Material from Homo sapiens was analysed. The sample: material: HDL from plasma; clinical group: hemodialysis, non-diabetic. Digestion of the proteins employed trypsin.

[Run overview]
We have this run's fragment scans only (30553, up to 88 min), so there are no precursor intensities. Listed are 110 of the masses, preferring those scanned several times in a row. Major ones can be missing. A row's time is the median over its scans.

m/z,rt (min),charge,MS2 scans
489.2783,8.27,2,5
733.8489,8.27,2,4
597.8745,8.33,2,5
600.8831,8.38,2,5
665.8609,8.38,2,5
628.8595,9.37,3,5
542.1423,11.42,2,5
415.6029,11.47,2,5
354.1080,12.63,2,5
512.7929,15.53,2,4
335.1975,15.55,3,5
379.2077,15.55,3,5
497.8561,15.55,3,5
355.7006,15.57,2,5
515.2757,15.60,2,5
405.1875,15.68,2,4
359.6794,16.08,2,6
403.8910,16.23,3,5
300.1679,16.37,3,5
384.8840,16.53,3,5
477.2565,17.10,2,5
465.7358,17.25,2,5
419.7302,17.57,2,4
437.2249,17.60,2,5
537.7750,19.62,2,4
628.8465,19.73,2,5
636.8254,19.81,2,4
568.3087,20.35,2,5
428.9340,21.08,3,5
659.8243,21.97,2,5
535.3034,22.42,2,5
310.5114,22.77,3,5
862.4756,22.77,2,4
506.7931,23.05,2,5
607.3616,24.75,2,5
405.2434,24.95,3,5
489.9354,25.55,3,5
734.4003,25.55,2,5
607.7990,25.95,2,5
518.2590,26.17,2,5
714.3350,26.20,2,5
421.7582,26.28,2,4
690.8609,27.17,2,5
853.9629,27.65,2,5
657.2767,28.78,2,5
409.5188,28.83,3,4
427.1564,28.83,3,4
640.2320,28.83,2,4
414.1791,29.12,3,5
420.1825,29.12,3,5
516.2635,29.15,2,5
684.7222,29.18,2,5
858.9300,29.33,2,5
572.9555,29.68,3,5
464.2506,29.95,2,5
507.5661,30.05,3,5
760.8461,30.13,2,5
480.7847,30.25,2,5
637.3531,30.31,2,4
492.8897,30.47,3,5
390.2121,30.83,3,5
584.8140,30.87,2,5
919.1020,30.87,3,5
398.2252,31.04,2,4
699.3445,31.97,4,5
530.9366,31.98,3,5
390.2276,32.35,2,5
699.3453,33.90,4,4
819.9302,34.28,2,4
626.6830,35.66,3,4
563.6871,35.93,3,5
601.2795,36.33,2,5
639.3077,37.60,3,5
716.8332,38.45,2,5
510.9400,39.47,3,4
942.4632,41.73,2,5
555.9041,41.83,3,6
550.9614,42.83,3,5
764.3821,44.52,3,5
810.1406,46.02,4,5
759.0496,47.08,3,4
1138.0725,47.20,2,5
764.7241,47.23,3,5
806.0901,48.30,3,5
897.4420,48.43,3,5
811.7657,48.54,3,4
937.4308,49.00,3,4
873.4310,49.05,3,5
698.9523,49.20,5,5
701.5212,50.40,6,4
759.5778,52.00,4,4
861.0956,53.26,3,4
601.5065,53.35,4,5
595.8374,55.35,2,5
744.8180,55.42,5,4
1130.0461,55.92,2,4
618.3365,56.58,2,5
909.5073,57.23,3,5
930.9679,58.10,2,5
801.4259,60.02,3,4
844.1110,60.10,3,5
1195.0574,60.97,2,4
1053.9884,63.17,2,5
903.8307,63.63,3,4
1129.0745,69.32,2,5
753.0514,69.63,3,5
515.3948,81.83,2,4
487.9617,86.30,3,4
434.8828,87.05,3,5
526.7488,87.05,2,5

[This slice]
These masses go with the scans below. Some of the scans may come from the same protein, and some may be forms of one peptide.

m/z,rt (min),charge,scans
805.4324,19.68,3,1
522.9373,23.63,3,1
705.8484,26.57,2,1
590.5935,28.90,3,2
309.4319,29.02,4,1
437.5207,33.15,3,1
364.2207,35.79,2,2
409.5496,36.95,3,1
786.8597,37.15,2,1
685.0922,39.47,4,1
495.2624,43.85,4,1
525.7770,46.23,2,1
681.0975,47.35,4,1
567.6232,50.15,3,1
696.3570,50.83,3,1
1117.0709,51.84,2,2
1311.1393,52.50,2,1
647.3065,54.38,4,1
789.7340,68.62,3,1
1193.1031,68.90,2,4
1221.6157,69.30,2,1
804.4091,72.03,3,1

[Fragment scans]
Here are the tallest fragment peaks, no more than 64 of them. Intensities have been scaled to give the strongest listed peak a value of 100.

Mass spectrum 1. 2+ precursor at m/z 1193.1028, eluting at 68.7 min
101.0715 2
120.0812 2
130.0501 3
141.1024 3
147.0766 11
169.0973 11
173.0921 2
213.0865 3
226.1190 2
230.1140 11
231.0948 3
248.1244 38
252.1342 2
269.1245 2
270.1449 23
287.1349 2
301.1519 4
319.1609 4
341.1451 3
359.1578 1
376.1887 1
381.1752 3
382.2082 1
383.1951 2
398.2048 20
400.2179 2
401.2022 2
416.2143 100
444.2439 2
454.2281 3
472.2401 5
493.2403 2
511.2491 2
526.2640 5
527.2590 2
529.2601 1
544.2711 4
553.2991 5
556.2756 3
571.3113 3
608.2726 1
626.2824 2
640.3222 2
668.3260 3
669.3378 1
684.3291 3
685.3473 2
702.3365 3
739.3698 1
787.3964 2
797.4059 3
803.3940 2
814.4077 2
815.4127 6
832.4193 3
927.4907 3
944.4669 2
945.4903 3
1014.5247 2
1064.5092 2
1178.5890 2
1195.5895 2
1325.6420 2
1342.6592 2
Marked peaks:
| m/z | ion |
|---|---|
| 147.0766 | y1 +Q |
| 248.1244 | y2 +T |
| 319.1609 | y3 +A |
| 416.2143 | y4 +P |
| 544.2711 | y5 +Q |
| 702.3365 | y7 +GT |
| 815.4127 | y8 +L |
| 944.4669 | y9 +E |
| 230.1140 | b3 +AGT |
| 359.1578 | b4 +E |
| 472.2401 | b5 +L |
| 571.3113 | b6 +V |
| 685.3473 | b7 +N |
| 832.4193 | b8 +F |
| 945.4903 | b9 +L |
| 1195.5895 | b11 +SY |
| 1342.6592 | b12 +F |
| 130.0501 | y1-NH3 |
| 231.0948 | y2-NH3 |
| 301.1519 | y3-H2O |
| 398.2048 | y4-H2O |
| 526.2640 | y5-H2O |
| 684.3291 | y7-H2O |
| 797.4059 | y8-H2O |
| 341.1451 | b4-H2O |
| 454.2281 | b5-H2O |
| 553.2991 | b6-H2O |
| 668.3260 | b7-NH3 |
| 814.4077 | b8-H2O |
| 927.4907 | b9-H2O |
| 1014.5247 | b10-H2O |
| 1178.5890 | b11-NH3 |
| 1325.6420 | b12-NH3 |
| 101.0715 | a2 |
| 444.2439 | a5 |
| 141.1024 | int PA-CO |
| 169.0973 | int PA |
| 173.0921 | int AT |
| 226.1190 | int QP |
| 252.1342 | int PAT-H2O |
| 269.1245 | int GTQ-H2O |
| 270.1449 | int PAT |
| 287.1349 | int GTQ |
| 376.1887 | int FVE |
| 400.2179 | int LGTQ |
| 401.2022 | int GTEL |
| 120.0812 | imm. F |
Match: AGTELVNFLSYFVELGTQPATQ
Match probability: 0.99
Other contenders: nothing close
From: Apolipoprotein A-II (APOA2, P02652)

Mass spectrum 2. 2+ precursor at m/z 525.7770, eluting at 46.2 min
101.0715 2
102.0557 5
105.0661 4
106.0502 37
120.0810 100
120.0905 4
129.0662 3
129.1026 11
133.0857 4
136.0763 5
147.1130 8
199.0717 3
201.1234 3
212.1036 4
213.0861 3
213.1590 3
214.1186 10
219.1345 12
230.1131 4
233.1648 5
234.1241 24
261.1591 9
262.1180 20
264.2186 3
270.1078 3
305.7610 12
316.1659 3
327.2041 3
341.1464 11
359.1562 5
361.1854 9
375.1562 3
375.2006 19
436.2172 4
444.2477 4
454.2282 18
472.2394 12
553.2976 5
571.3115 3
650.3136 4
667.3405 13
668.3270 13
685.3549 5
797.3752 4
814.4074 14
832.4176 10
Against scan 1, this peptide measures about 1334.65 Da lighter. Shared peaks include that scan's b3, b4, b5, b6, b7 and b8.
Marked peaks:
| m/z | ion |
|---|---|
| 106.0502 | y1 +S |
| 219.1345 | y2 +L |
| 129.0662 | b2 +AG |
| 230.1131 | b3 +T |
| 359.1562 | b4 +E |
| 472.2394 | b5 +L |
| 571.3115 | b6 +V |
| 685.3549 | b7 +N |
| 832.4176 | b8 +F |
| 201.1234 | y2-H2O |
| 212.1036 | b3-H2O |
| 341.1464 | b4-H2O |
| 454.2282 | b5-H2O |
| 553.2976 | b6-H2O |
| 667.3405 | b7-H2O |
| 668.3270 | b7-NH3 |
| 814.4074 | b8-H2O |
| 101.0715 | a2 |
| 444.2477 | a5 |
| 213.1590 | int LV |
| 214.1186 | int VN |
| 233.1648 | int FL-CO |
| 234.1241 | int NF-CO |
| 261.1591 | int FL |
| 262.1180 | int NF |
| 327.2041 | int LVN |
| 361.1854 | int VNF |
| 375.2006 | int NFL |
| 102.0557 | imm. E |
| 120.0810 | imm. F |
Match: AGTELVNFLS
Match probability: 0.99
Other contenders: nothing close
From: Apolipoprotein A-II (APOA2, P02652)

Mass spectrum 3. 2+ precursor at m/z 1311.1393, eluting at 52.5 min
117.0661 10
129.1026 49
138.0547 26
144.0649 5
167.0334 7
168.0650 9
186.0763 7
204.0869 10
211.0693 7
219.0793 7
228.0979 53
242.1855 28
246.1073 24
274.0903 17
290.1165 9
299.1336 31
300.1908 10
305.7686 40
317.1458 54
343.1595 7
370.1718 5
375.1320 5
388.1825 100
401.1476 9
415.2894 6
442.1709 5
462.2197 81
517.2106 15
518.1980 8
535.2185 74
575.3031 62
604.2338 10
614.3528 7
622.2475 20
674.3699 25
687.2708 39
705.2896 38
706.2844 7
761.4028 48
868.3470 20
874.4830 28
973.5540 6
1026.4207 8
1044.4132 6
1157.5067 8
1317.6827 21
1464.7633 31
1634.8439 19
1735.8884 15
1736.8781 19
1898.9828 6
Marked peaks:
| m/z | ion |
|---|---|
| 462.2197 | y4 |
| 575.3031 | y5 +L |
| 674.3699 | y6 +V |
| 761.4028 | y7 +S |
| 874.4830 | y8 +L |
| 973.5540 | y9 +V |
| 1317.6827 | y12 +TDQ |
| 1464.7633 | y13 +F |
| 1634.8439 | y15 +GI |
| 1735.8884 | y16 +T |
| 1898.9828 | y17 +Y |
| 246.1073 | b2 +(cam)-ST |
| 317.1458 | b3 +A |
| 388.1825 | b4 +A |
| 535.2185 | b5 +M(ox) |
| 622.2475 | b6 +S |
| 1044.4132 | b10 |
| 1157.5067 | b11 +I |
| 228.0979 | b2-H2O |
| 299.1336 | b3-H2O |
| 370.1718 | b4-H2O |
| 517.2106 | b5-H2O |
| 604.2338 | b6-H2O |
| 705.2896 | b7-H2O |
| 868.3470 | b8-H2O |
| 1026.4207 | b10-H2O |
| 117.0661 | a1 |
| 219.0793 | int AM(ox) |
| 242.1855 | int LK |
| 290.1165 | int AAM(ox) |
| 300.1908 | int VLS |
| 343.1595 | int DQV |
| 1736.8781 | y16 isotope |
Match: (cam)-STAAM(ox)STYTGIFTDQVLSVLKGEE
Match probability: 0.75
Other contenders: something unlisted, probability 0.25
From: Apolipoprotein C-II (APOC2, P02655), if the peptide is right

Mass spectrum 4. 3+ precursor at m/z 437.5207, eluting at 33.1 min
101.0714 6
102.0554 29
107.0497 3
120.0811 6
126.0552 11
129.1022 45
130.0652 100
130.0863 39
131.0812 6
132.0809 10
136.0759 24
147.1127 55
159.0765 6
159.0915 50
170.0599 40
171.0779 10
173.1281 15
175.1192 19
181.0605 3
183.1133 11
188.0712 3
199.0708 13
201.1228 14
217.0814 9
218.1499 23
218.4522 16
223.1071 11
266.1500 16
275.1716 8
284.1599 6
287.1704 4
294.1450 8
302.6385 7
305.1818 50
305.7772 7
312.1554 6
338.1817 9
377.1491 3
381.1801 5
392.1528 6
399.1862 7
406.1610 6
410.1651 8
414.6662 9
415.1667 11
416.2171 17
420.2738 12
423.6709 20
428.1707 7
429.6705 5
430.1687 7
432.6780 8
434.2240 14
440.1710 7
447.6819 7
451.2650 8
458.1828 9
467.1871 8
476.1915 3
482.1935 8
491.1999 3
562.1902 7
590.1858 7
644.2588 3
Marked peaks:
| m/z | ion |
|---|---|
| 147.1127 | y1 +K |
| 218.1499 | y2 +A |
| 305.1818 | y3 +S |
| 458.1828 | y4 +E(al) |
| 644.2588 | y5 +W |
| 447.6819 | y7^2 +SY |
| 491.1999 | y8^2 +S |
| 217.0814 | b2 +ES |
| 129.1022 | y1-H2O |
| 130.0863 | y1-NH3 |
| 201.1228 | y2-NH3 |
| 287.1704 | y3-H2O |
| 440.1710 | y4-H2O |
| 482.1935 | y8-H2O^2 |
| 199.0708 | b2-H2O |
| 312.1554 | b3-H2O |
| 399.1862 | b4-H2O |
| 102.0554 | a1 |
| 590.1858 | int SYWE(al) |
| 136.0759 | imm. Y |
| 159.0915 | imm. W |
Match: ESLSSYWESAK + an aluminium ion in place of three protons (+23.958 Da) (site open)
Match probability: 0.90
Other contenders: nothing close
From: Apolipoprotein C-II (APOC2, P02655)

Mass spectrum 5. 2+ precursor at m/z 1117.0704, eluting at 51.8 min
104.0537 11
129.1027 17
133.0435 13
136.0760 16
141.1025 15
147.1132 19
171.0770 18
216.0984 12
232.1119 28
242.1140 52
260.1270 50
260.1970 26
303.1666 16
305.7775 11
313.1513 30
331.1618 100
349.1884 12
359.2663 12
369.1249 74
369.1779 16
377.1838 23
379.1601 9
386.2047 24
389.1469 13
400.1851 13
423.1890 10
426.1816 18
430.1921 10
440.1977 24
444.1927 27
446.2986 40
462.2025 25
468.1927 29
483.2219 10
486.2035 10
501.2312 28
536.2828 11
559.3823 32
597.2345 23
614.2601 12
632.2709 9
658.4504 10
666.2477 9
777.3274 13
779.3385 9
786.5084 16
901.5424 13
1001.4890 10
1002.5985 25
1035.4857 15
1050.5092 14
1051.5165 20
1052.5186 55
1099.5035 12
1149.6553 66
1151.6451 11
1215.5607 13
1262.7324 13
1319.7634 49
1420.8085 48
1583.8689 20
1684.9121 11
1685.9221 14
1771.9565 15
Marked peaks:
| m/z | ion |
|---|---|
| 147.1132 | y1 +K |
| 260.1970 | y2 +L |
| 359.2663 | y3 +V |
| 446.2986 | y4 +S |
| 559.3823 | y5 +L |
| 658.4504 | y6 +V |
| 786.5084 | y7 +Q |
| 901.5424 | y8 +D |
| 1149.6553 | y10 +FT |
| 1262.7324 | y11 +I |
| 1319.7634 | y12 +G |
| 1420.8085 | y13 +T |
| 1583.8689 | y14 +Y |
| 1684.9121 | y15 +T |
| 1771.9565 | y16 +S |
| 260.1270 | b3 +STA |
| 331.1618 | b4 +A |
| 462.2025 | b5 +M |
| 129.1027 | y1-H2O |
| 171.0770 | b2-H2O |
| 242.1140 | b3-H2O |
| 313.1513 | b4-H2O |
| 444.1927 | b5-H2O |
| 632.2709 | b7-H2O |
| 303.1666 | a4 |
| 423.1890 | int TYTG |
| 104.0537 | imm. M |
| 136.0760 | imm. Y |
| 1685.9221 | y15 isotope |
Match: STAAMSTYTGIFTDQVLSVLK
Match probability: 0.99
Other contenders: nothing close
From: Apolipoprotein C-II (APOC2, P02655)

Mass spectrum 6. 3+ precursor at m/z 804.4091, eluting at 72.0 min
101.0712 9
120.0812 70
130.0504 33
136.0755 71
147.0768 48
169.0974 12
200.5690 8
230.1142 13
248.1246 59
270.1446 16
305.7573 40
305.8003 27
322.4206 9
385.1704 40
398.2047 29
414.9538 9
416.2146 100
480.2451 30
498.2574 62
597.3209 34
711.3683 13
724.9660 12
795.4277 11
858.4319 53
Marked peaks:
| m/z | ion |
|---|---|
| 147.0768 | y1 +Q |
| 248.1246 | y2 +T |
| 416.2146 | y4 +PA |
| 385.1704 | b4 |
| 498.2574 | b5 +L |
| 597.3209 | b6 +V |
| 711.3683 | b7 +N |
| 858.4319 | b8 +F |
| 130.0504 | y1-NH3 |
| 230.1142 | y2-H2O |
| 398.2047 | y4-H2O |
| 480.2451 | b5-H2O |
| 169.0974 | int PA |
| 270.1446 | int PAT |
| 101.0712 | imm. Q |
| 120.0812 | imm. F |
| 136.0755 | imm. Y |
Match: (+26)-AGTELVNFLSYFVELGTQPATQ
Match probability: 0.40
Other contenders: something unlisted, probability 0.60
From: Apolipoprotein A-II (APOA2, P02652), if the peptide is right

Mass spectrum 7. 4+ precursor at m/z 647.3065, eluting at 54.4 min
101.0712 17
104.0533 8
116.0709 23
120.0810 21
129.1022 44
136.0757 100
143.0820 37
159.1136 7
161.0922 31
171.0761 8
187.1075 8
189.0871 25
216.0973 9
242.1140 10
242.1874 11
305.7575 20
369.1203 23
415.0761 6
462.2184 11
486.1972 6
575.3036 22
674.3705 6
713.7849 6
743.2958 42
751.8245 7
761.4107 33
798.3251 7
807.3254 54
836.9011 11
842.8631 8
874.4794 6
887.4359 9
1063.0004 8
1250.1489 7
Marked peaks:
| m/z | ion |
|---|---|
| 462.2184 | y4 |
| 575.3036 | y5 +L |
| 674.3705 | y6 +V |
| 761.4107 | y7 +S |
| 874.4794 | y8 +L |
| 836.9011 | y15^2 |
| 887.4359 | y16^2 +T |
| 1063.0004 | y19^2 +STY |
| 189.0871 | b2 +ST |
| 171.0761 | b2-H2O |
| 242.1140 | b3-H2O |
| 161.0922 | a2 |
| 143.0820 | int AA |
| 159.1136 | int SV-CO |
| 187.1075 | int SV |
| 242.1874 | int LK |
| 101.0712 | imm. Q |
| 104.0533 | imm. M |
| 120.0810 | imm. F |
| 136.0757 | imm. Y |
Match: STAAMSTYTGIFTDQVLSVLKGEE and a potassium ion in place of a proton (+37.956 Da), position not fixed by the fragments
Match probability: 0.40
Other contenders: something unlisted, probability 0.60
From: Apolipoprotein C-II (APOC2, P02655), if the peptide is right

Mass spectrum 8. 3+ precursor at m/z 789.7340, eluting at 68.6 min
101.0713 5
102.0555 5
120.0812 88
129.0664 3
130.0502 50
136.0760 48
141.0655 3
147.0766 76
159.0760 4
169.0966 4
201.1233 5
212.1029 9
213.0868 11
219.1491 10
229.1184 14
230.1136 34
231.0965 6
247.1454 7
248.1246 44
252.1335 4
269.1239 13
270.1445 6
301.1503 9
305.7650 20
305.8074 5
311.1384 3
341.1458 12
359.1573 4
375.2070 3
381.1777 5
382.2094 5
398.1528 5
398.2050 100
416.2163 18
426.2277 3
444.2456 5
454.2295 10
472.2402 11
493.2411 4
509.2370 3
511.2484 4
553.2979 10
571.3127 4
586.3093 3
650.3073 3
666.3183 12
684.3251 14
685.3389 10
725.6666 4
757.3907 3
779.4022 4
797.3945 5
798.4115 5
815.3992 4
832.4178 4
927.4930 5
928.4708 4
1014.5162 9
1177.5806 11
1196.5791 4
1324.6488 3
Against scan 1, the neutral mass is about 18.01 Da lighter. Shared peaks include scan 1's b3, b4, b5, b6, b7, b8 and y1. Shifted by that mass: scan 1's y3 to 301.1503, y4 to 398.2050, y7 to 684.3251.
Marked peaks:
| m/z | ion |
|---|---|
| 147.0766 | y1 +Q |
| 301.1503 | y3 +AT(-h2o) |
| 398.2050 | y4 +P |
| 684.3251 | y7 +GTQ |
| 129.0664 | b2 +AG |
| 230.1136 | b3 +T |
| 359.1573 | b4 +E |
| 472.2402 | b5 +L |
| 571.3127 | b6 +V |
| 685.3389 | b7 +N |
| 832.4178 | b8 +F |
| 130.0502 | y1-NH3 |
| 213.0868 | y2-NH3 |
| 381.1777 | y4-NH3 |
| 509.2370 | y5-NH3 |
| 666.3183 | y7-H2O |
| 779.4022 | y8-H2O |
| 212.1029 | b3-H2O |
| 341.1458 | b4-H2O |
| 454.2295 | b5-H2O |
| 553.2979 | b6-H2O |
| 815.3992 | b8-NH3 |
| 927.4930 | b9-H2O |
| 928.4708 | b9-NH3 |
| 1014.5162 | b10-H2O |
| 1177.5806 | b11-H2O |
| 1324.6488 | b12-H2O |
| 101.0713 | a2 |
| 444.2456 | a5 |
| 141.0655 | int GT-H2O |
| 159.0760 | int GT |
| 169.0966 | int PA |
| 201.1233 | int LS |
| 219.1491 | int FV-CO |
| 229.1184 | int VE |
| 231.0965 | int TE |
| 247.1454 | int FV |
| 252.1335 | int PAT(-h2o) |
| 311.1384 | int YF |
| 102.0555 | imm. E |
| 120.0812 | imm. F |
| 136.0760 | imm. Y |
Match: AGTELVNFLSYFVELGTQPAT(-h2o)Q
Match probability: 0.75
Other contenders: something unlisted, probability 0.25
From: Apolipoprotein A-II (APOA2, P02652), if the peptide is right

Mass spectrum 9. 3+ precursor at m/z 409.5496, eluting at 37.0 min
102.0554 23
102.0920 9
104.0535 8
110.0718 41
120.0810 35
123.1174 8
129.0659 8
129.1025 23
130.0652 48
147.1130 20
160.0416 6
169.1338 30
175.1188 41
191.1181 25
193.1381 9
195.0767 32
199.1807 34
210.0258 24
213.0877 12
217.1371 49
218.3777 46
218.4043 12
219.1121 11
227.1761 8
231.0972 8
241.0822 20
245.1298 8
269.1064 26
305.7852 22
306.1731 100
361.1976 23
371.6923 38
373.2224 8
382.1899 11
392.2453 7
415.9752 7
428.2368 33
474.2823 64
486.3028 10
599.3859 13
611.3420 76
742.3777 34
Marked peaks:
| m/z | ion |
|---|---|
| 175.1188 | y1 +R |
| 361.1976 | y2 +W |
| 474.2823 | y3 +L |
| 611.3420 | y4 +H |
| 306.1731 | y4^2 |
| 742.3777 | y5 +M |
| 371.6923 | y5^2 |
| 428.2368 | y6^2 +L |
| 241.0822 | b2-H2O |
| 102.0554 | a1 |
| 231.0972 | a2 |
| 199.1807 | int IL-CO |
| 217.1371 | int LM-CO |
| 227.1761 | int IL |
| 245.1298 | int LM |
| 269.1064 | int MH |
| 382.1899 | int LMH |
| 104.0535 | imm. M |
| 110.0718 | imm. H |
Match: EEILMHLWR
Match probability: 0.99
Other contenders: nothing close
From: Beta-Ala-His dipeptidase (CNDP1, Q96KN2)

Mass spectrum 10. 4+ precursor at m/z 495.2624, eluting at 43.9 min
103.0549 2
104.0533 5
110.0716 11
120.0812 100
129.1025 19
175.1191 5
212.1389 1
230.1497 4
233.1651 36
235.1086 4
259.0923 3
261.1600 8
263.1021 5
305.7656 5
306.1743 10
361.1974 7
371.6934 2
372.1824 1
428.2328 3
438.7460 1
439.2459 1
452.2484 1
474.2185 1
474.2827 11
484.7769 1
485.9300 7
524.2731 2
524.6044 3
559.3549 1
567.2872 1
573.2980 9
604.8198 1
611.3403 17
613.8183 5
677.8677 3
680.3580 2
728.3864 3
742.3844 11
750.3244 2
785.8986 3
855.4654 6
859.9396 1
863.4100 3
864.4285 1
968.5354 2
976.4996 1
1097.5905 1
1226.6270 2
Relative to scan 9, the neutral mass is about 751.39 Da heavier. The peaks in common include scan 9's y1, y2, y3, y4, y4^2, y5, y5^2 and y6^2.
Marked peaks:
| m/z | ion |
|---|---|
| 175.1191 | y1 +R |
| 361.1974 | y2 +W |
| 474.2827 | y3 +L |
| 611.3403 | y4 +H |
| 306.1743 | y4^2 |
| 742.3844 | y5 +M |
| 371.6934 | y5^2 |
| 855.4654 | y6 +L |
| 428.2328 | y6^2 |
| 968.5354 | y7 +I |
| 484.7769 | y7^2 |
| 1097.5905 | y8 +E |
| 1226.6270 | y9 +E |
| 613.8183 | y9^2 |
| 677.8677 | y10^2 +K |
| 452.2484 | y10^3 |
| 728.3864 | y11^2 +T |
| 485.9300 | y11^3 |
| 785.8986 | y12^2 +D |
| 524.2731 | y12^3 |
| 573.2980 | y13^3 +F |
| 261.1600 | b2 +FL |
| 604.8198 | y9-H2O^2 |
| 233.1651 | a2 |
| 212.1389 | int TK-H2O |
| 230.1497 | int TK |
| 235.1086 | int FD-CO |
| 259.0923 | int EE |
| 263.1021 | int FD |
| 474.2185 | int DTKE |
| 104.0533 | imm. M |
| 110.0716 | imm. H |
| 120.0812 | imm. F |
| 524.6044 | y12^3 isotope |
Match: FLFDTKEEILMHLWR
Match probability: 0.99
Other contenders: nothing close
From: Beta-Ala-His dipeptidase (CNDP1, Q96KN2)

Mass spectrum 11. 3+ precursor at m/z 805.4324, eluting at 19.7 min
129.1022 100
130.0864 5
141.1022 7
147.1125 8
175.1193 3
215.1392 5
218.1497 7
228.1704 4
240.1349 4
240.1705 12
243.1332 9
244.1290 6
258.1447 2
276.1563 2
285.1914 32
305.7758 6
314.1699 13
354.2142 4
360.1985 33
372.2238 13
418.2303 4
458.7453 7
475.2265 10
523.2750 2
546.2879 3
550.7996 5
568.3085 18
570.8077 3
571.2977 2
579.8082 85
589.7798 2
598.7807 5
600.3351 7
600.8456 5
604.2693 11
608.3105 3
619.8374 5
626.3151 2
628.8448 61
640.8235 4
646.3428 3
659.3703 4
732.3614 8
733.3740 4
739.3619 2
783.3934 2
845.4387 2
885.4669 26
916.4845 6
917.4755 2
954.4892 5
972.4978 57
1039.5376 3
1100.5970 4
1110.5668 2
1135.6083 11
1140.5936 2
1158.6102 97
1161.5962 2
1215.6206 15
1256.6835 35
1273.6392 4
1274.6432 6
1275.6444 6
Marked peaks: no ion series assigned
Match: not identified

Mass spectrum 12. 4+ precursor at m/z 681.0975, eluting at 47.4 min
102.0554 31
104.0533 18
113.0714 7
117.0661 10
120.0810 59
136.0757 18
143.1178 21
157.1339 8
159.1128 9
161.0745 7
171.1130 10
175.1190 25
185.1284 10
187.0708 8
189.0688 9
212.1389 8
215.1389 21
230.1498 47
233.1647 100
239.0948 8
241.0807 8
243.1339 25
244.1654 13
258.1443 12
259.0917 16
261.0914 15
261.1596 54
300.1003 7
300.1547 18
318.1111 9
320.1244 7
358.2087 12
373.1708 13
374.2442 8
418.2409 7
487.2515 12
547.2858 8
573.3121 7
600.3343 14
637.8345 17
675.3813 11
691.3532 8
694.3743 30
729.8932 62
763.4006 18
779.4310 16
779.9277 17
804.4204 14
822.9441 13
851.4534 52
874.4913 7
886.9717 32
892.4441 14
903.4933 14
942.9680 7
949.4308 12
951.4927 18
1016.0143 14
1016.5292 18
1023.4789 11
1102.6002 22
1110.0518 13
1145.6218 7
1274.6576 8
Marked peaks:
| m/z | ion |
|---|---|
| 175.1190 | y1 +R |
| 418.2409 | y3 +KD |
| 547.2858 | y4 +E |
| 675.3813 | y5 +K |
| 804.4204 | y6 +E |
| 903.4933 | y7 +V |
| 1145.6218 | y9 +EL |
| 573.3121 | y9^2 |
| 1274.6576 | y10 +E |
| 637.8345 | y10^2 |
| 694.3743 | y11^2 +L |
| 729.8932 | y12^2 +A |
| 779.4310 | y13^2 +V |
| 822.9441 | y14^2 +S |
| 851.4534 | y15^2 +G |
| 886.9717 | y16^2 +A |
| 951.4927 | y17^2 +E |
| 1016.0143 | y18^2 +E |
| 1110.0518 | y20^2 +GM |
| 261.1596 | b2 +FI |
| 374.2442 | b3 +I |
| 691.3532 | b6 +EGM |
| 949.4308 | b8 +EE |
| 233.1647 | a2 |
| 143.1178 | int VA-CO |
| 157.1339 | int AL-CO |
| 161.0745 | int GM-CO |
| 171.1130 | int VA |
| 185.1284 | int AL |
| 187.0708 | int EG |
| 189.0688 | int GM |
| 215.1389 | int IE-CO |
| 230.1498 | int EK-CO |
| 241.0807 | int EE-H2O |
| 243.1339 | int IE |
| 258.1443 | int EK |
| 259.0917 | int EE |
| 261.0914 | int ME |
| 300.1003 | int EGM-H2O |
| 300.1547 | int IEG |
| 318.1111 | int EGM |
| 373.1708 | int EKD |
| 102.0554 | imm. E |
| 104.0533 | imm. M |
| 120.0810 | imm. F |
| 779.9277 | y13^2 isotope |
Match: FIIEGMEEAGSVALEELVEKEKDR
Match probability: 0.99
Other contenders: nothing close
From: Beta-Ala-His dipeptidase (CNDP1, Q96KN2)

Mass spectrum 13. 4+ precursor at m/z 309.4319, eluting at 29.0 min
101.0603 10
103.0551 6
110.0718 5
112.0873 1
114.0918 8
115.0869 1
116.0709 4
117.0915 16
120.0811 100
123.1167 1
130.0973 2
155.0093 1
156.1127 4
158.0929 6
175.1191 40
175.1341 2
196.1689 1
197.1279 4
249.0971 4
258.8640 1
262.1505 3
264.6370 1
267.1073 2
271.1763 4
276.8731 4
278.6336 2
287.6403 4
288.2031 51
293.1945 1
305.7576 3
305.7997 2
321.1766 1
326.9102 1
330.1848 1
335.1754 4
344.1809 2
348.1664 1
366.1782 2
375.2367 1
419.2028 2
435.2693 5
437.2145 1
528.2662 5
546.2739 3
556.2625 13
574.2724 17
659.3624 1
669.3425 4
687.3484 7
Marked peaks:
| m/z | ion |
|---|---|
| 175.1191 | y1 +R |
| 288.2031 | y2 +L |
| 435.2693 | y3 +F |
| 267.1073 | b2 +EH |
| 366.1782 | b3 +V |
| 437.2145 | b4 +A |
| 574.2724 | b5 +H |
| 287.6403 | b5^2 |
| 687.3484 | b6 +L |
| 344.1809 | b6^2 |
| 158.0929 | y1-NH3 |
| 271.1763 | y2-NH3 |
| 249.0971 | b2-H2O |
| 348.1664 | b3-H2O |
| 419.2028 | b4-H2O |
| 556.2625 | b5-H2O |
| 278.6336 | b5-H2O^2 |
| 669.3425 | b6-H2O |
| 335.1754 | b6-H2O^2 |
| 546.2739 | a5 |
| 659.3624 | a6 |
| 110.0718 | imm. H |
| 112.0873 | imm. R-NH3 |
| 120.0811 | imm. F |
Match: EHVAHLLFLR
Match probability: 0.99
Other contenders: nothing close
From: Alpha-1-acid glycoprotein 2 (ORM2, P19652)

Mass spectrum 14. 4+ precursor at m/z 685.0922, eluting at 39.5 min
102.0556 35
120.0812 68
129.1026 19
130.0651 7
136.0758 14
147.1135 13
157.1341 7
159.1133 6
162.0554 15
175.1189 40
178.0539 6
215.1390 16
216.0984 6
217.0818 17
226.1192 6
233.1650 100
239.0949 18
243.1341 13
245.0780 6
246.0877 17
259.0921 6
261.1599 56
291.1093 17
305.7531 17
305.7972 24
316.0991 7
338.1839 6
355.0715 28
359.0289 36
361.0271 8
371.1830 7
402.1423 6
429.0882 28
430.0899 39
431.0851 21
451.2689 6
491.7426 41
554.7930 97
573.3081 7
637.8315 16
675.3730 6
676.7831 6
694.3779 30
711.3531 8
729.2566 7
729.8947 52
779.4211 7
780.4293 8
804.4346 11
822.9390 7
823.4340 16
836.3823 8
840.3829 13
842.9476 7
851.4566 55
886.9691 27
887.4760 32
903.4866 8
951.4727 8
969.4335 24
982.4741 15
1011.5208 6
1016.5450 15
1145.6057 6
Compared with scan 12, the neutral mass is about 15.98 Da heavier. Shared peaks include scan 12's y9^2, y10^2, y11^2, y12^2, y13^2, y14^2, y15^2 and y16^2.
Marked peaks:
| m/z | ion |
|---|---|
| 175.1189 | y1 +R |
| 675.3730 | y5 |
| 804.4346 | y6 +E |
| 903.4866 | y7 +V |
| 1145.6057 | y9 +EL |
| 573.3081 | y9^2 |
| 637.8315 | y10^2 +E |
| 694.3779 | y11^2 +L |
| 729.8947 | y12^2 +A |
| 779.4211 | y13^2 +V |
| 822.9390 | y14^2 +S |
| 851.4566 | y15^2 +G |
| 886.9691 | y16^2 +A |
| 261.1599 | b2 +FI |
| 836.3823 | b7 |
| 842.9476 | y15-NH3^2 |
| 233.1650 | a2 |
| 216.0984 | int AGS |
| 102.0556 | imm. E |
| 120.0812 | imm. F |
| 887.4760 | y16^2 isotope |
Match: FIIEGM(ox)EEAGSVALEELVEKEKDR
Match probability: 0.90
Other contenders: nothing close
From: Beta-Ala-His dipeptidase (CNDP1, Q96KN2)

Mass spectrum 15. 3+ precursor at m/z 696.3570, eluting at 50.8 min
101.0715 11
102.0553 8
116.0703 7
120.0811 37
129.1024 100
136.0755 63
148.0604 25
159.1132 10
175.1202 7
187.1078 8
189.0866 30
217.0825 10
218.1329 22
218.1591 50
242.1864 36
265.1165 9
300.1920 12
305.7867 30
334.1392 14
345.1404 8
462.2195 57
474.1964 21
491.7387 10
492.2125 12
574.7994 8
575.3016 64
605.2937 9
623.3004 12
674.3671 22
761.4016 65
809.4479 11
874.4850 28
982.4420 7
Marked peaks:
| m/z | ion |
|---|---|
| 148.0604 | y1 +E |
| 462.2195 | y4 +KGE |
| 575.3016 | y5 +L |
| 674.3671 | y6 +V |
| 761.4016 | y7 +S |
| 874.4850 | y8 +L |
| 189.0866 | b2 +ST |
| 623.3004 | b6 |
| 334.1392 | b3-H2O |
| 492.2125 | b5-H2O |
| 605.2937 | b6-H2O |
| 159.1132 | int SV-CO |
| 187.1078 | int SV |
| 217.0825 | int TD |
| 242.1864 | int LK |
| 265.1165 | int TY |
| 300.1920 | int VLS |
| 345.1404 | int TDQ |
| 101.0715 | imm. Q |
| 102.0553 | imm. E |
| 120.0811 | imm. F |
| 136.0755 | imm. Y |
Match: STYTGIFTDQVLSVLKGEE
Match probability: 0.90
Other contenders: nothing close
From: Apolipoprotein C-II (APOC2, P02655)

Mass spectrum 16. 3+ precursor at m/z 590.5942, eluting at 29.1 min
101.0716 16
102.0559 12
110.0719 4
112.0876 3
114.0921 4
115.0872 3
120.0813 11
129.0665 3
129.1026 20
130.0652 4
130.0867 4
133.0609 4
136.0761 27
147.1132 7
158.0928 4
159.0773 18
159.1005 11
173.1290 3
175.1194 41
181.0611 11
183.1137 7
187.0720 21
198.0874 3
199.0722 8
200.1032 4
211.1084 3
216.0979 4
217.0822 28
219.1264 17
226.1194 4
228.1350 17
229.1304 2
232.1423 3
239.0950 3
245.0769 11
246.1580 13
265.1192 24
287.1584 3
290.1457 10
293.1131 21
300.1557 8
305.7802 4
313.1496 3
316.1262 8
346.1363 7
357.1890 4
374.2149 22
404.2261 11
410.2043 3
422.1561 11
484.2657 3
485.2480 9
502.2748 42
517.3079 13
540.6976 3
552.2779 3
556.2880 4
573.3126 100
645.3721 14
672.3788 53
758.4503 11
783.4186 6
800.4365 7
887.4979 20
Marked peaks: no ion series assigned
Match: no peptide assigned

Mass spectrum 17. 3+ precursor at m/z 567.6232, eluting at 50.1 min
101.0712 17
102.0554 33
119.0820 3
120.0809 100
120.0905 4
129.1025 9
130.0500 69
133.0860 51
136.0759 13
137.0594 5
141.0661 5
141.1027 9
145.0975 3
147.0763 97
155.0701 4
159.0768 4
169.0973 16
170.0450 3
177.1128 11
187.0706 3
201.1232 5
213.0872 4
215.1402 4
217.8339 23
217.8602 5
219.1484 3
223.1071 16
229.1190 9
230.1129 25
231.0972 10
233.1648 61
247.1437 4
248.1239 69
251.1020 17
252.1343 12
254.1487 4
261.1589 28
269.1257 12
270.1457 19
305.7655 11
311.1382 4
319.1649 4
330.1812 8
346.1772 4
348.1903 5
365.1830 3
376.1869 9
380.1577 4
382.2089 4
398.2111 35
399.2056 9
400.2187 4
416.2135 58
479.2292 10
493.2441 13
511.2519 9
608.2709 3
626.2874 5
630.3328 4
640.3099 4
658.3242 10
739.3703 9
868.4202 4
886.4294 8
Relative to scan 1, the neutral mass is about 684.34 Da lighter. The peaks in common include that scan's y1, y2, y3 and y4. Shifted by that mass: that scan's b11 to 511.2519 (b4 here), b12 to 658.3242 (b5 here).
Marked peaks:
| m/z | ion |
|---|---|
| 147.0763 | y1 +Q |
| 248.1239 | y2 +T |
| 319.1649 | y3 +A |
| 416.2135 | y4 +P |
| 261.1589 | b2 +FL |
| 348.1903 | b3 +S |
| 511.2519 | b4 +Y |
| 658.3242 | b5 +F |
| 886.4294 | b7 +VE |
| 130.0500 | y1-NH3 |
| 230.1129 | y2-H2O |
| 231.0972 | y2-NH3 |
| 330.1812 | b3-H2O |
| 493.2441 | b4-H2O |
| 640.3099 | b5-H2O |
| 739.3703 | b6-H2O |
| 868.4202 | b7-H2O |
| 233.1648 | a2 |
| 141.0661 | int GT-H2O |
| 141.1027 | int PA-CO |
| 159.0768 | int GT |
| 169.0973 | int PA |
| 201.1232 | int LS |
| 219.1484 | int FV-CO |
| 223.1071 | int SY-CO |
| 229.1190 | int VE |
| 247.1437 | int FV |
| 251.1020 | int SY |
| 252.1343 | int PAT-H2O |
| 270.1457 | int PAT |
| 311.1382 | int YF |
| 376.1869 | int FVE |
| 400.2187 | int LGTQ |
| 101.0712 | imm. Q |
| 102.0554 | imm. E |
| 120.0809 | imm. F |
| 136.0759 | imm. Y |
Match: FLSYFVELGTQPATQ
Match probability: 0.99
Other contenders: nothing close
From: Apolipoprotein A-II (APOA2, P02652)

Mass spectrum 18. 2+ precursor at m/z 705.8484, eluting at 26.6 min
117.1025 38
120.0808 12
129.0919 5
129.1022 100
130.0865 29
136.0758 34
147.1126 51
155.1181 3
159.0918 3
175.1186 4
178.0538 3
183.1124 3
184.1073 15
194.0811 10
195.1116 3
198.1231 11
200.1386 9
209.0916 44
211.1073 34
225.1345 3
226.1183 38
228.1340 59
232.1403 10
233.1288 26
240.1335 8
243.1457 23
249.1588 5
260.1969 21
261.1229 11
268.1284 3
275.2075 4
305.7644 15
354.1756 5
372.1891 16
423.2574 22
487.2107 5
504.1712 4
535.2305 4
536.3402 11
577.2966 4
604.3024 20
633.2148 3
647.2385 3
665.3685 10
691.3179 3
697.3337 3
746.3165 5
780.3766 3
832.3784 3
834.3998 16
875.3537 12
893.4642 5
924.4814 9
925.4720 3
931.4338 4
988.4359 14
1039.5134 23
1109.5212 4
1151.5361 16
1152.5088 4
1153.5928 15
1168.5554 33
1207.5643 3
Marked peaks:
| m/z | ion |
|---|---|
| 147.1126 | y1 +K |
| 260.1969 | y2 +I |
| 423.2574 | y3 +Y |
| 536.3402 | y4 +I |
| 924.4814 | y7 +C(cam)VE |
| 1039.5134 | y8 +D |
| 1168.5554 | y9 +E |
| 243.1457 | b2 +NK |
| 372.1891 | b3 +E |
| 487.2107 | b4 +D |
| 647.2385 | b5 +C(cam) |
| 746.3165 | b6 +V |
| 875.3537 | b7 +E |
| 988.4359 | b8 +I |
| 129.1022 | y1-H2O |
| 130.0865 | y1-NH3 |
| 1151.5361 | y9-NH3 |
| 225.1345 | b2-H2O |
| 226.1183 | b2-NH3 |
| 354.1756 | b3-H2O |
| 697.3337 | prec-NH3^2 |
| 504.1712 | int EDC(cam)V |
| 136.0758 | imm. Y |
Match: NKEDC(cam)VEIYIK
Match probability: 0.99
Other contenders: nothing close
From: L-selectin (SELL, P14151)

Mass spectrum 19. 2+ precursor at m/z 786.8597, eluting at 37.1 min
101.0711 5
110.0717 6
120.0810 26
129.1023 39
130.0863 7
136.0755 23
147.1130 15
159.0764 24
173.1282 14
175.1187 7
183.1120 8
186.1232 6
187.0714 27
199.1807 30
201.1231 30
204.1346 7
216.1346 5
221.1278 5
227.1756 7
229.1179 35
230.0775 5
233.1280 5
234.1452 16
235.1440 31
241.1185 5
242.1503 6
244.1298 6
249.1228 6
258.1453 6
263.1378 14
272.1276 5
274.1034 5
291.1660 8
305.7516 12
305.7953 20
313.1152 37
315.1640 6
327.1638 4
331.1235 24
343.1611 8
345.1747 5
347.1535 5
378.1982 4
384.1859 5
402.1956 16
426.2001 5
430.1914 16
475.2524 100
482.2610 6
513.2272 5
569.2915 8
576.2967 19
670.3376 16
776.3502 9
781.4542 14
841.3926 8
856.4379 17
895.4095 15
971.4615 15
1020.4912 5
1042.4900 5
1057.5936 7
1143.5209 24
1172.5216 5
Marked peaks:
| m/z | ion |
|---|---|
| 147.1130 | y1 +K |
| 204.1346 | y2 +G |
| 291.1660 | y3 +S |
| 378.1982 | y4 +S |
| 475.2524 | y5 +P |
| 576.2967 | y6 +T |
| 895.4095 | y8 +TW(diox) |
| 1042.4900 | y9 +F |
| 1143.5209 | y10 +T |
| 187.0714 | b2 +DA |
| 274.1034 | b3 +S |
| 331.1235 | b4 +G |
| 430.1914 | b5 +V |
| 129.1023 | y1-H2O |
| 130.0863 | y1-NH3 |
| 186.1232 | y2-H2O |
| 776.3502 | y7-H2O |
| 313.1152 | b4-H2O |
| 513.2272 | b6-H2O |
| 159.0764 | a2 |
| 402.1956 | a5 |
| 173.1282 | int VT-CO |
| 183.1120 | int VT-H2O |
| 201.1231 | int VT |
| 221.1278 | int TF-CO |
| 244.1298 | int SGV |
| 249.1228 | int TF |
| 258.1453 | int GVT |
| 315.1640 | int ASGV |
| 345.1747 | int SGVT |
| 120.0810 | imm. F |
Match: DASGVTFTW(diox)TPSSGK
Match probability: 0.90
Other contenders: nothing close
From: Immunoglobulin heavy constant alpha 1 (IGHA1, P01876)

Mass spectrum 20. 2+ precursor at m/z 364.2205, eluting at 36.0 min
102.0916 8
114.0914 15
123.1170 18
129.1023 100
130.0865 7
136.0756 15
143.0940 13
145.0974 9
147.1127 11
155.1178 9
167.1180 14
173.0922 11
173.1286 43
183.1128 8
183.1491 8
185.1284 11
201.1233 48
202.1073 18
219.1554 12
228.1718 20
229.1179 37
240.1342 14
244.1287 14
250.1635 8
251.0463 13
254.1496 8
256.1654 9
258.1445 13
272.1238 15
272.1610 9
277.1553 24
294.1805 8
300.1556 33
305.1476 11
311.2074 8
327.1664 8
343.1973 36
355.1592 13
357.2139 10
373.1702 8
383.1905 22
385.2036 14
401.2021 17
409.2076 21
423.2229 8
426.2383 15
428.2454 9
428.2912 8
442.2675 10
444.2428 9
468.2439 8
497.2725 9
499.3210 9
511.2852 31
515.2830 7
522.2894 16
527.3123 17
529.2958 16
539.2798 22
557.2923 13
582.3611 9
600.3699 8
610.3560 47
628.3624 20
Marked peaks:
| m/z | ion |
|---|---|
| 147.1127 | y1 +K |
| 258.1445 | y2 +Q(-nh3) |
| 442.2675 | y4 +AL |
| 272.1610 | y5^2 +T |
| 185.1284 | b2 +LA |
| 357.2139 | b4 +TA |
| 129.1023 | y1-H2O |
| 130.0865 | y1-NH3 |
| 240.1342 | y2-H2O |
| 167.1180 | b2-H2O |
Match: LATALQ(-nh3)K
Match probability: 0.40
Other contenders: something unlisted, probability 0.60
From: Tropomyosin alpha-4 chain (TPM4, P67936) (or a close relative), if the peptide is right

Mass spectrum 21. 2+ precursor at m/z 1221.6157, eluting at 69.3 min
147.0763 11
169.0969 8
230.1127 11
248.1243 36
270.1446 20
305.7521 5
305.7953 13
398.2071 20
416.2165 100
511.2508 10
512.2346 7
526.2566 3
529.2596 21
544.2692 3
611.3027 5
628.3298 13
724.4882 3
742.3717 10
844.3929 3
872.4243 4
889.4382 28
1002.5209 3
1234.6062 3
Marked peaks:
| m/z | ion |
|---|---|
| 147.0763 | y1 +Q |
| 248.1243 | y2 +T |
| 416.2165 | y4 +PA |
| 544.2692 | y5 +Q |
| 230.1127 | b3 +AGT |
| 529.2596 | b5 +E(cam)L |
| 628.3298 | b6 +V |
| 742.3717 | b7 +N |
| 889.4382 | b8 +F |
| 1002.5209 | b9 +L |
| 398.2071 | y4-H2O |
| 526.2566 | y5-H2O |
| 511.2508 | b5-H2O |
| 1234.6062 | b11-H2O |
| 169.0969 | int PA |
| 270.1446 | int PAT |
Match: AGTE(cam)LVNFLSYFVELGTQPATQ
Match probability: 0.30
Other contenders: (cam)-AGTELVNFLSYFVELGTQPATQ, probability 0.10; something unlisted, probability 0.60
From: Apolipoprotein A-II (APOA2, P02652), if the peptide is right

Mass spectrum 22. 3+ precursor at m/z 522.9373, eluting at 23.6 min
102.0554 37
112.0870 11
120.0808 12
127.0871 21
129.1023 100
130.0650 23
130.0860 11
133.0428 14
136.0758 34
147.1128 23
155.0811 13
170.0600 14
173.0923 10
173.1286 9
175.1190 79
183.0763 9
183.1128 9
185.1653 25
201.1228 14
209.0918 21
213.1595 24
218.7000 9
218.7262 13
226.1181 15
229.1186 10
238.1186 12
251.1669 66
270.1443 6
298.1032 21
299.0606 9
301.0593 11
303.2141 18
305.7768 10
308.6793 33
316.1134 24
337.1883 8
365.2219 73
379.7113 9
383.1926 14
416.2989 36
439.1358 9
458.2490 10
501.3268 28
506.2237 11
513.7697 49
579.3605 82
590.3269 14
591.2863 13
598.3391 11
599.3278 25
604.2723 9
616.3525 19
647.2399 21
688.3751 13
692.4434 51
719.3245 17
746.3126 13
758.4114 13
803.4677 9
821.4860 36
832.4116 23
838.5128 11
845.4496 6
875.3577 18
Relative to scan 18, this peptide measures about 156.11 Da heavier. The peaks in common include that scan's b5, b6 and b7. Moved by the same mass: that scan's y1 to 303.2141 (y2 here), y2 to 416.2989 (y3 here), y3 to 579.3605 (y4 here), y4 to 692.4434 (y5 here).
Marked peaks:
| m/z | ion |
|---|---|
| 175.1190 | y1 +R |
| 303.2141 | y2 +K |
| 416.2989 | y3 +I |
| 579.3605 | y4 +Y |
| 692.4434 | y5 +I |
| 821.4860 | y6 +E |
| 647.2399 | b5 |
| 746.3126 | b6 +V |
| 875.3577 | b7 +E |
| 803.4677 | y6-H2O |
| 226.1181 | b2-NH3 |
| 102.0554 | imm. E |
| 112.0870 | imm. R-NH3 |
| 133.0428 | imm. C(cam) |
| 136.0758 | imm. Y |
Match: NKEDC(cam)VEIYIKR
Match probability: 0.98
Other contenders: nothing close
From: L-selectin (SELL, P14151)

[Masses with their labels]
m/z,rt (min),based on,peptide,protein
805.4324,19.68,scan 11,no label,-
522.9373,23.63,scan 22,NKEDC(cam)VEIYIKR,SELL
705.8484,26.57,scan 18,NKEDC(cam)VEIYIK,SELL
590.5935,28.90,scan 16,no label,-
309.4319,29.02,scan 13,EHVAHLLFLR,ORM2
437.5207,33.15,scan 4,ESLSSYWESAK with an aluminium ion in place of three protons (+23.958 Da); the site is not settled,APOC2
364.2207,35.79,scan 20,LATALQ(-nh3)K (only a guess),"TPM4 (or a close relative), if the peptide is right"
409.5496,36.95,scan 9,EEILMHLWR,CNDP1
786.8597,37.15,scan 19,DASGVTFTW(diox)TPSSGK,IGHA1
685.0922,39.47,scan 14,FIIEGM(ox)EEAGSVALEELVEKEKDR,CNDP1
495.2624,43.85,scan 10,FLFDTKEEILMHLWR,CNDP1
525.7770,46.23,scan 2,AGTELVNFLS,APOA2
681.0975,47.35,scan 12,FIIEGMEEAGSVALEELVEKEKDR,CNDP1
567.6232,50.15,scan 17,FLSYFVELGTQPATQ,APOA2
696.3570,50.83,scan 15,STYTGIFTDQVLSVLKGEE,APOC2
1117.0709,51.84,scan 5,STAAMSTYTGIFTDQVLSVLK,APOC2
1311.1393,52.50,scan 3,(cam)-STAAM(ox)STYTGIFTDQVLSVLKGEE (uncertain),"APOC2, if the peptide is right"
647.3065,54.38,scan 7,"STAAMSTYTGIFTDQVLSVLKGEE and a potassium ion in place of a proton (+37.956 Da), position not fixed by the fragments (only a guess)","APOC2, if the peptide is right"
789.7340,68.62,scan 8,AGTELVNFLSYFVELGTQPAT(-h2o)Q (uncertain),"APOA2, if the peptide is right"
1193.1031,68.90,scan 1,AGTELVNFLSYFVELGTQPATQ,APOA2
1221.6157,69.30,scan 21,AGTE(cam)LVNFLSYFVELGTQPATQ (only a guess),"APOA2, if the peptide is right"
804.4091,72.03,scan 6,(+26)-AGTELVNFLSYFVELGTQPATQ (only a guess),"APOA2, if the peptide is right"

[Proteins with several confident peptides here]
- Scans 1, 2 and 17: 3 peptides of Apolipoprotein A-II (APOA2, P02652). These scans cover residues 79-100 of its 100 residues. Scans 6, 8 and 21 may belong here too.
- Scans 4, 5 and 15: 3 peptides of Apolipoprotein C-II (APOC2, P02655). These scans cover residues 42-52 and 78-101 of its 101 residues. Scans 3 and 7 may belong here too.
- Scans 9, 10, 12 and 14: 3 peptides of Beta-Ala-His dipeptidase (CNDP1, Q96KN2). These scans cover residues 193-216 and 329-343 of its 507 residues.
- Scans 18 and 22: 2 peptides of L-selectin (SELL, P14151). These scans cover residues 124-135 of its 372 residues.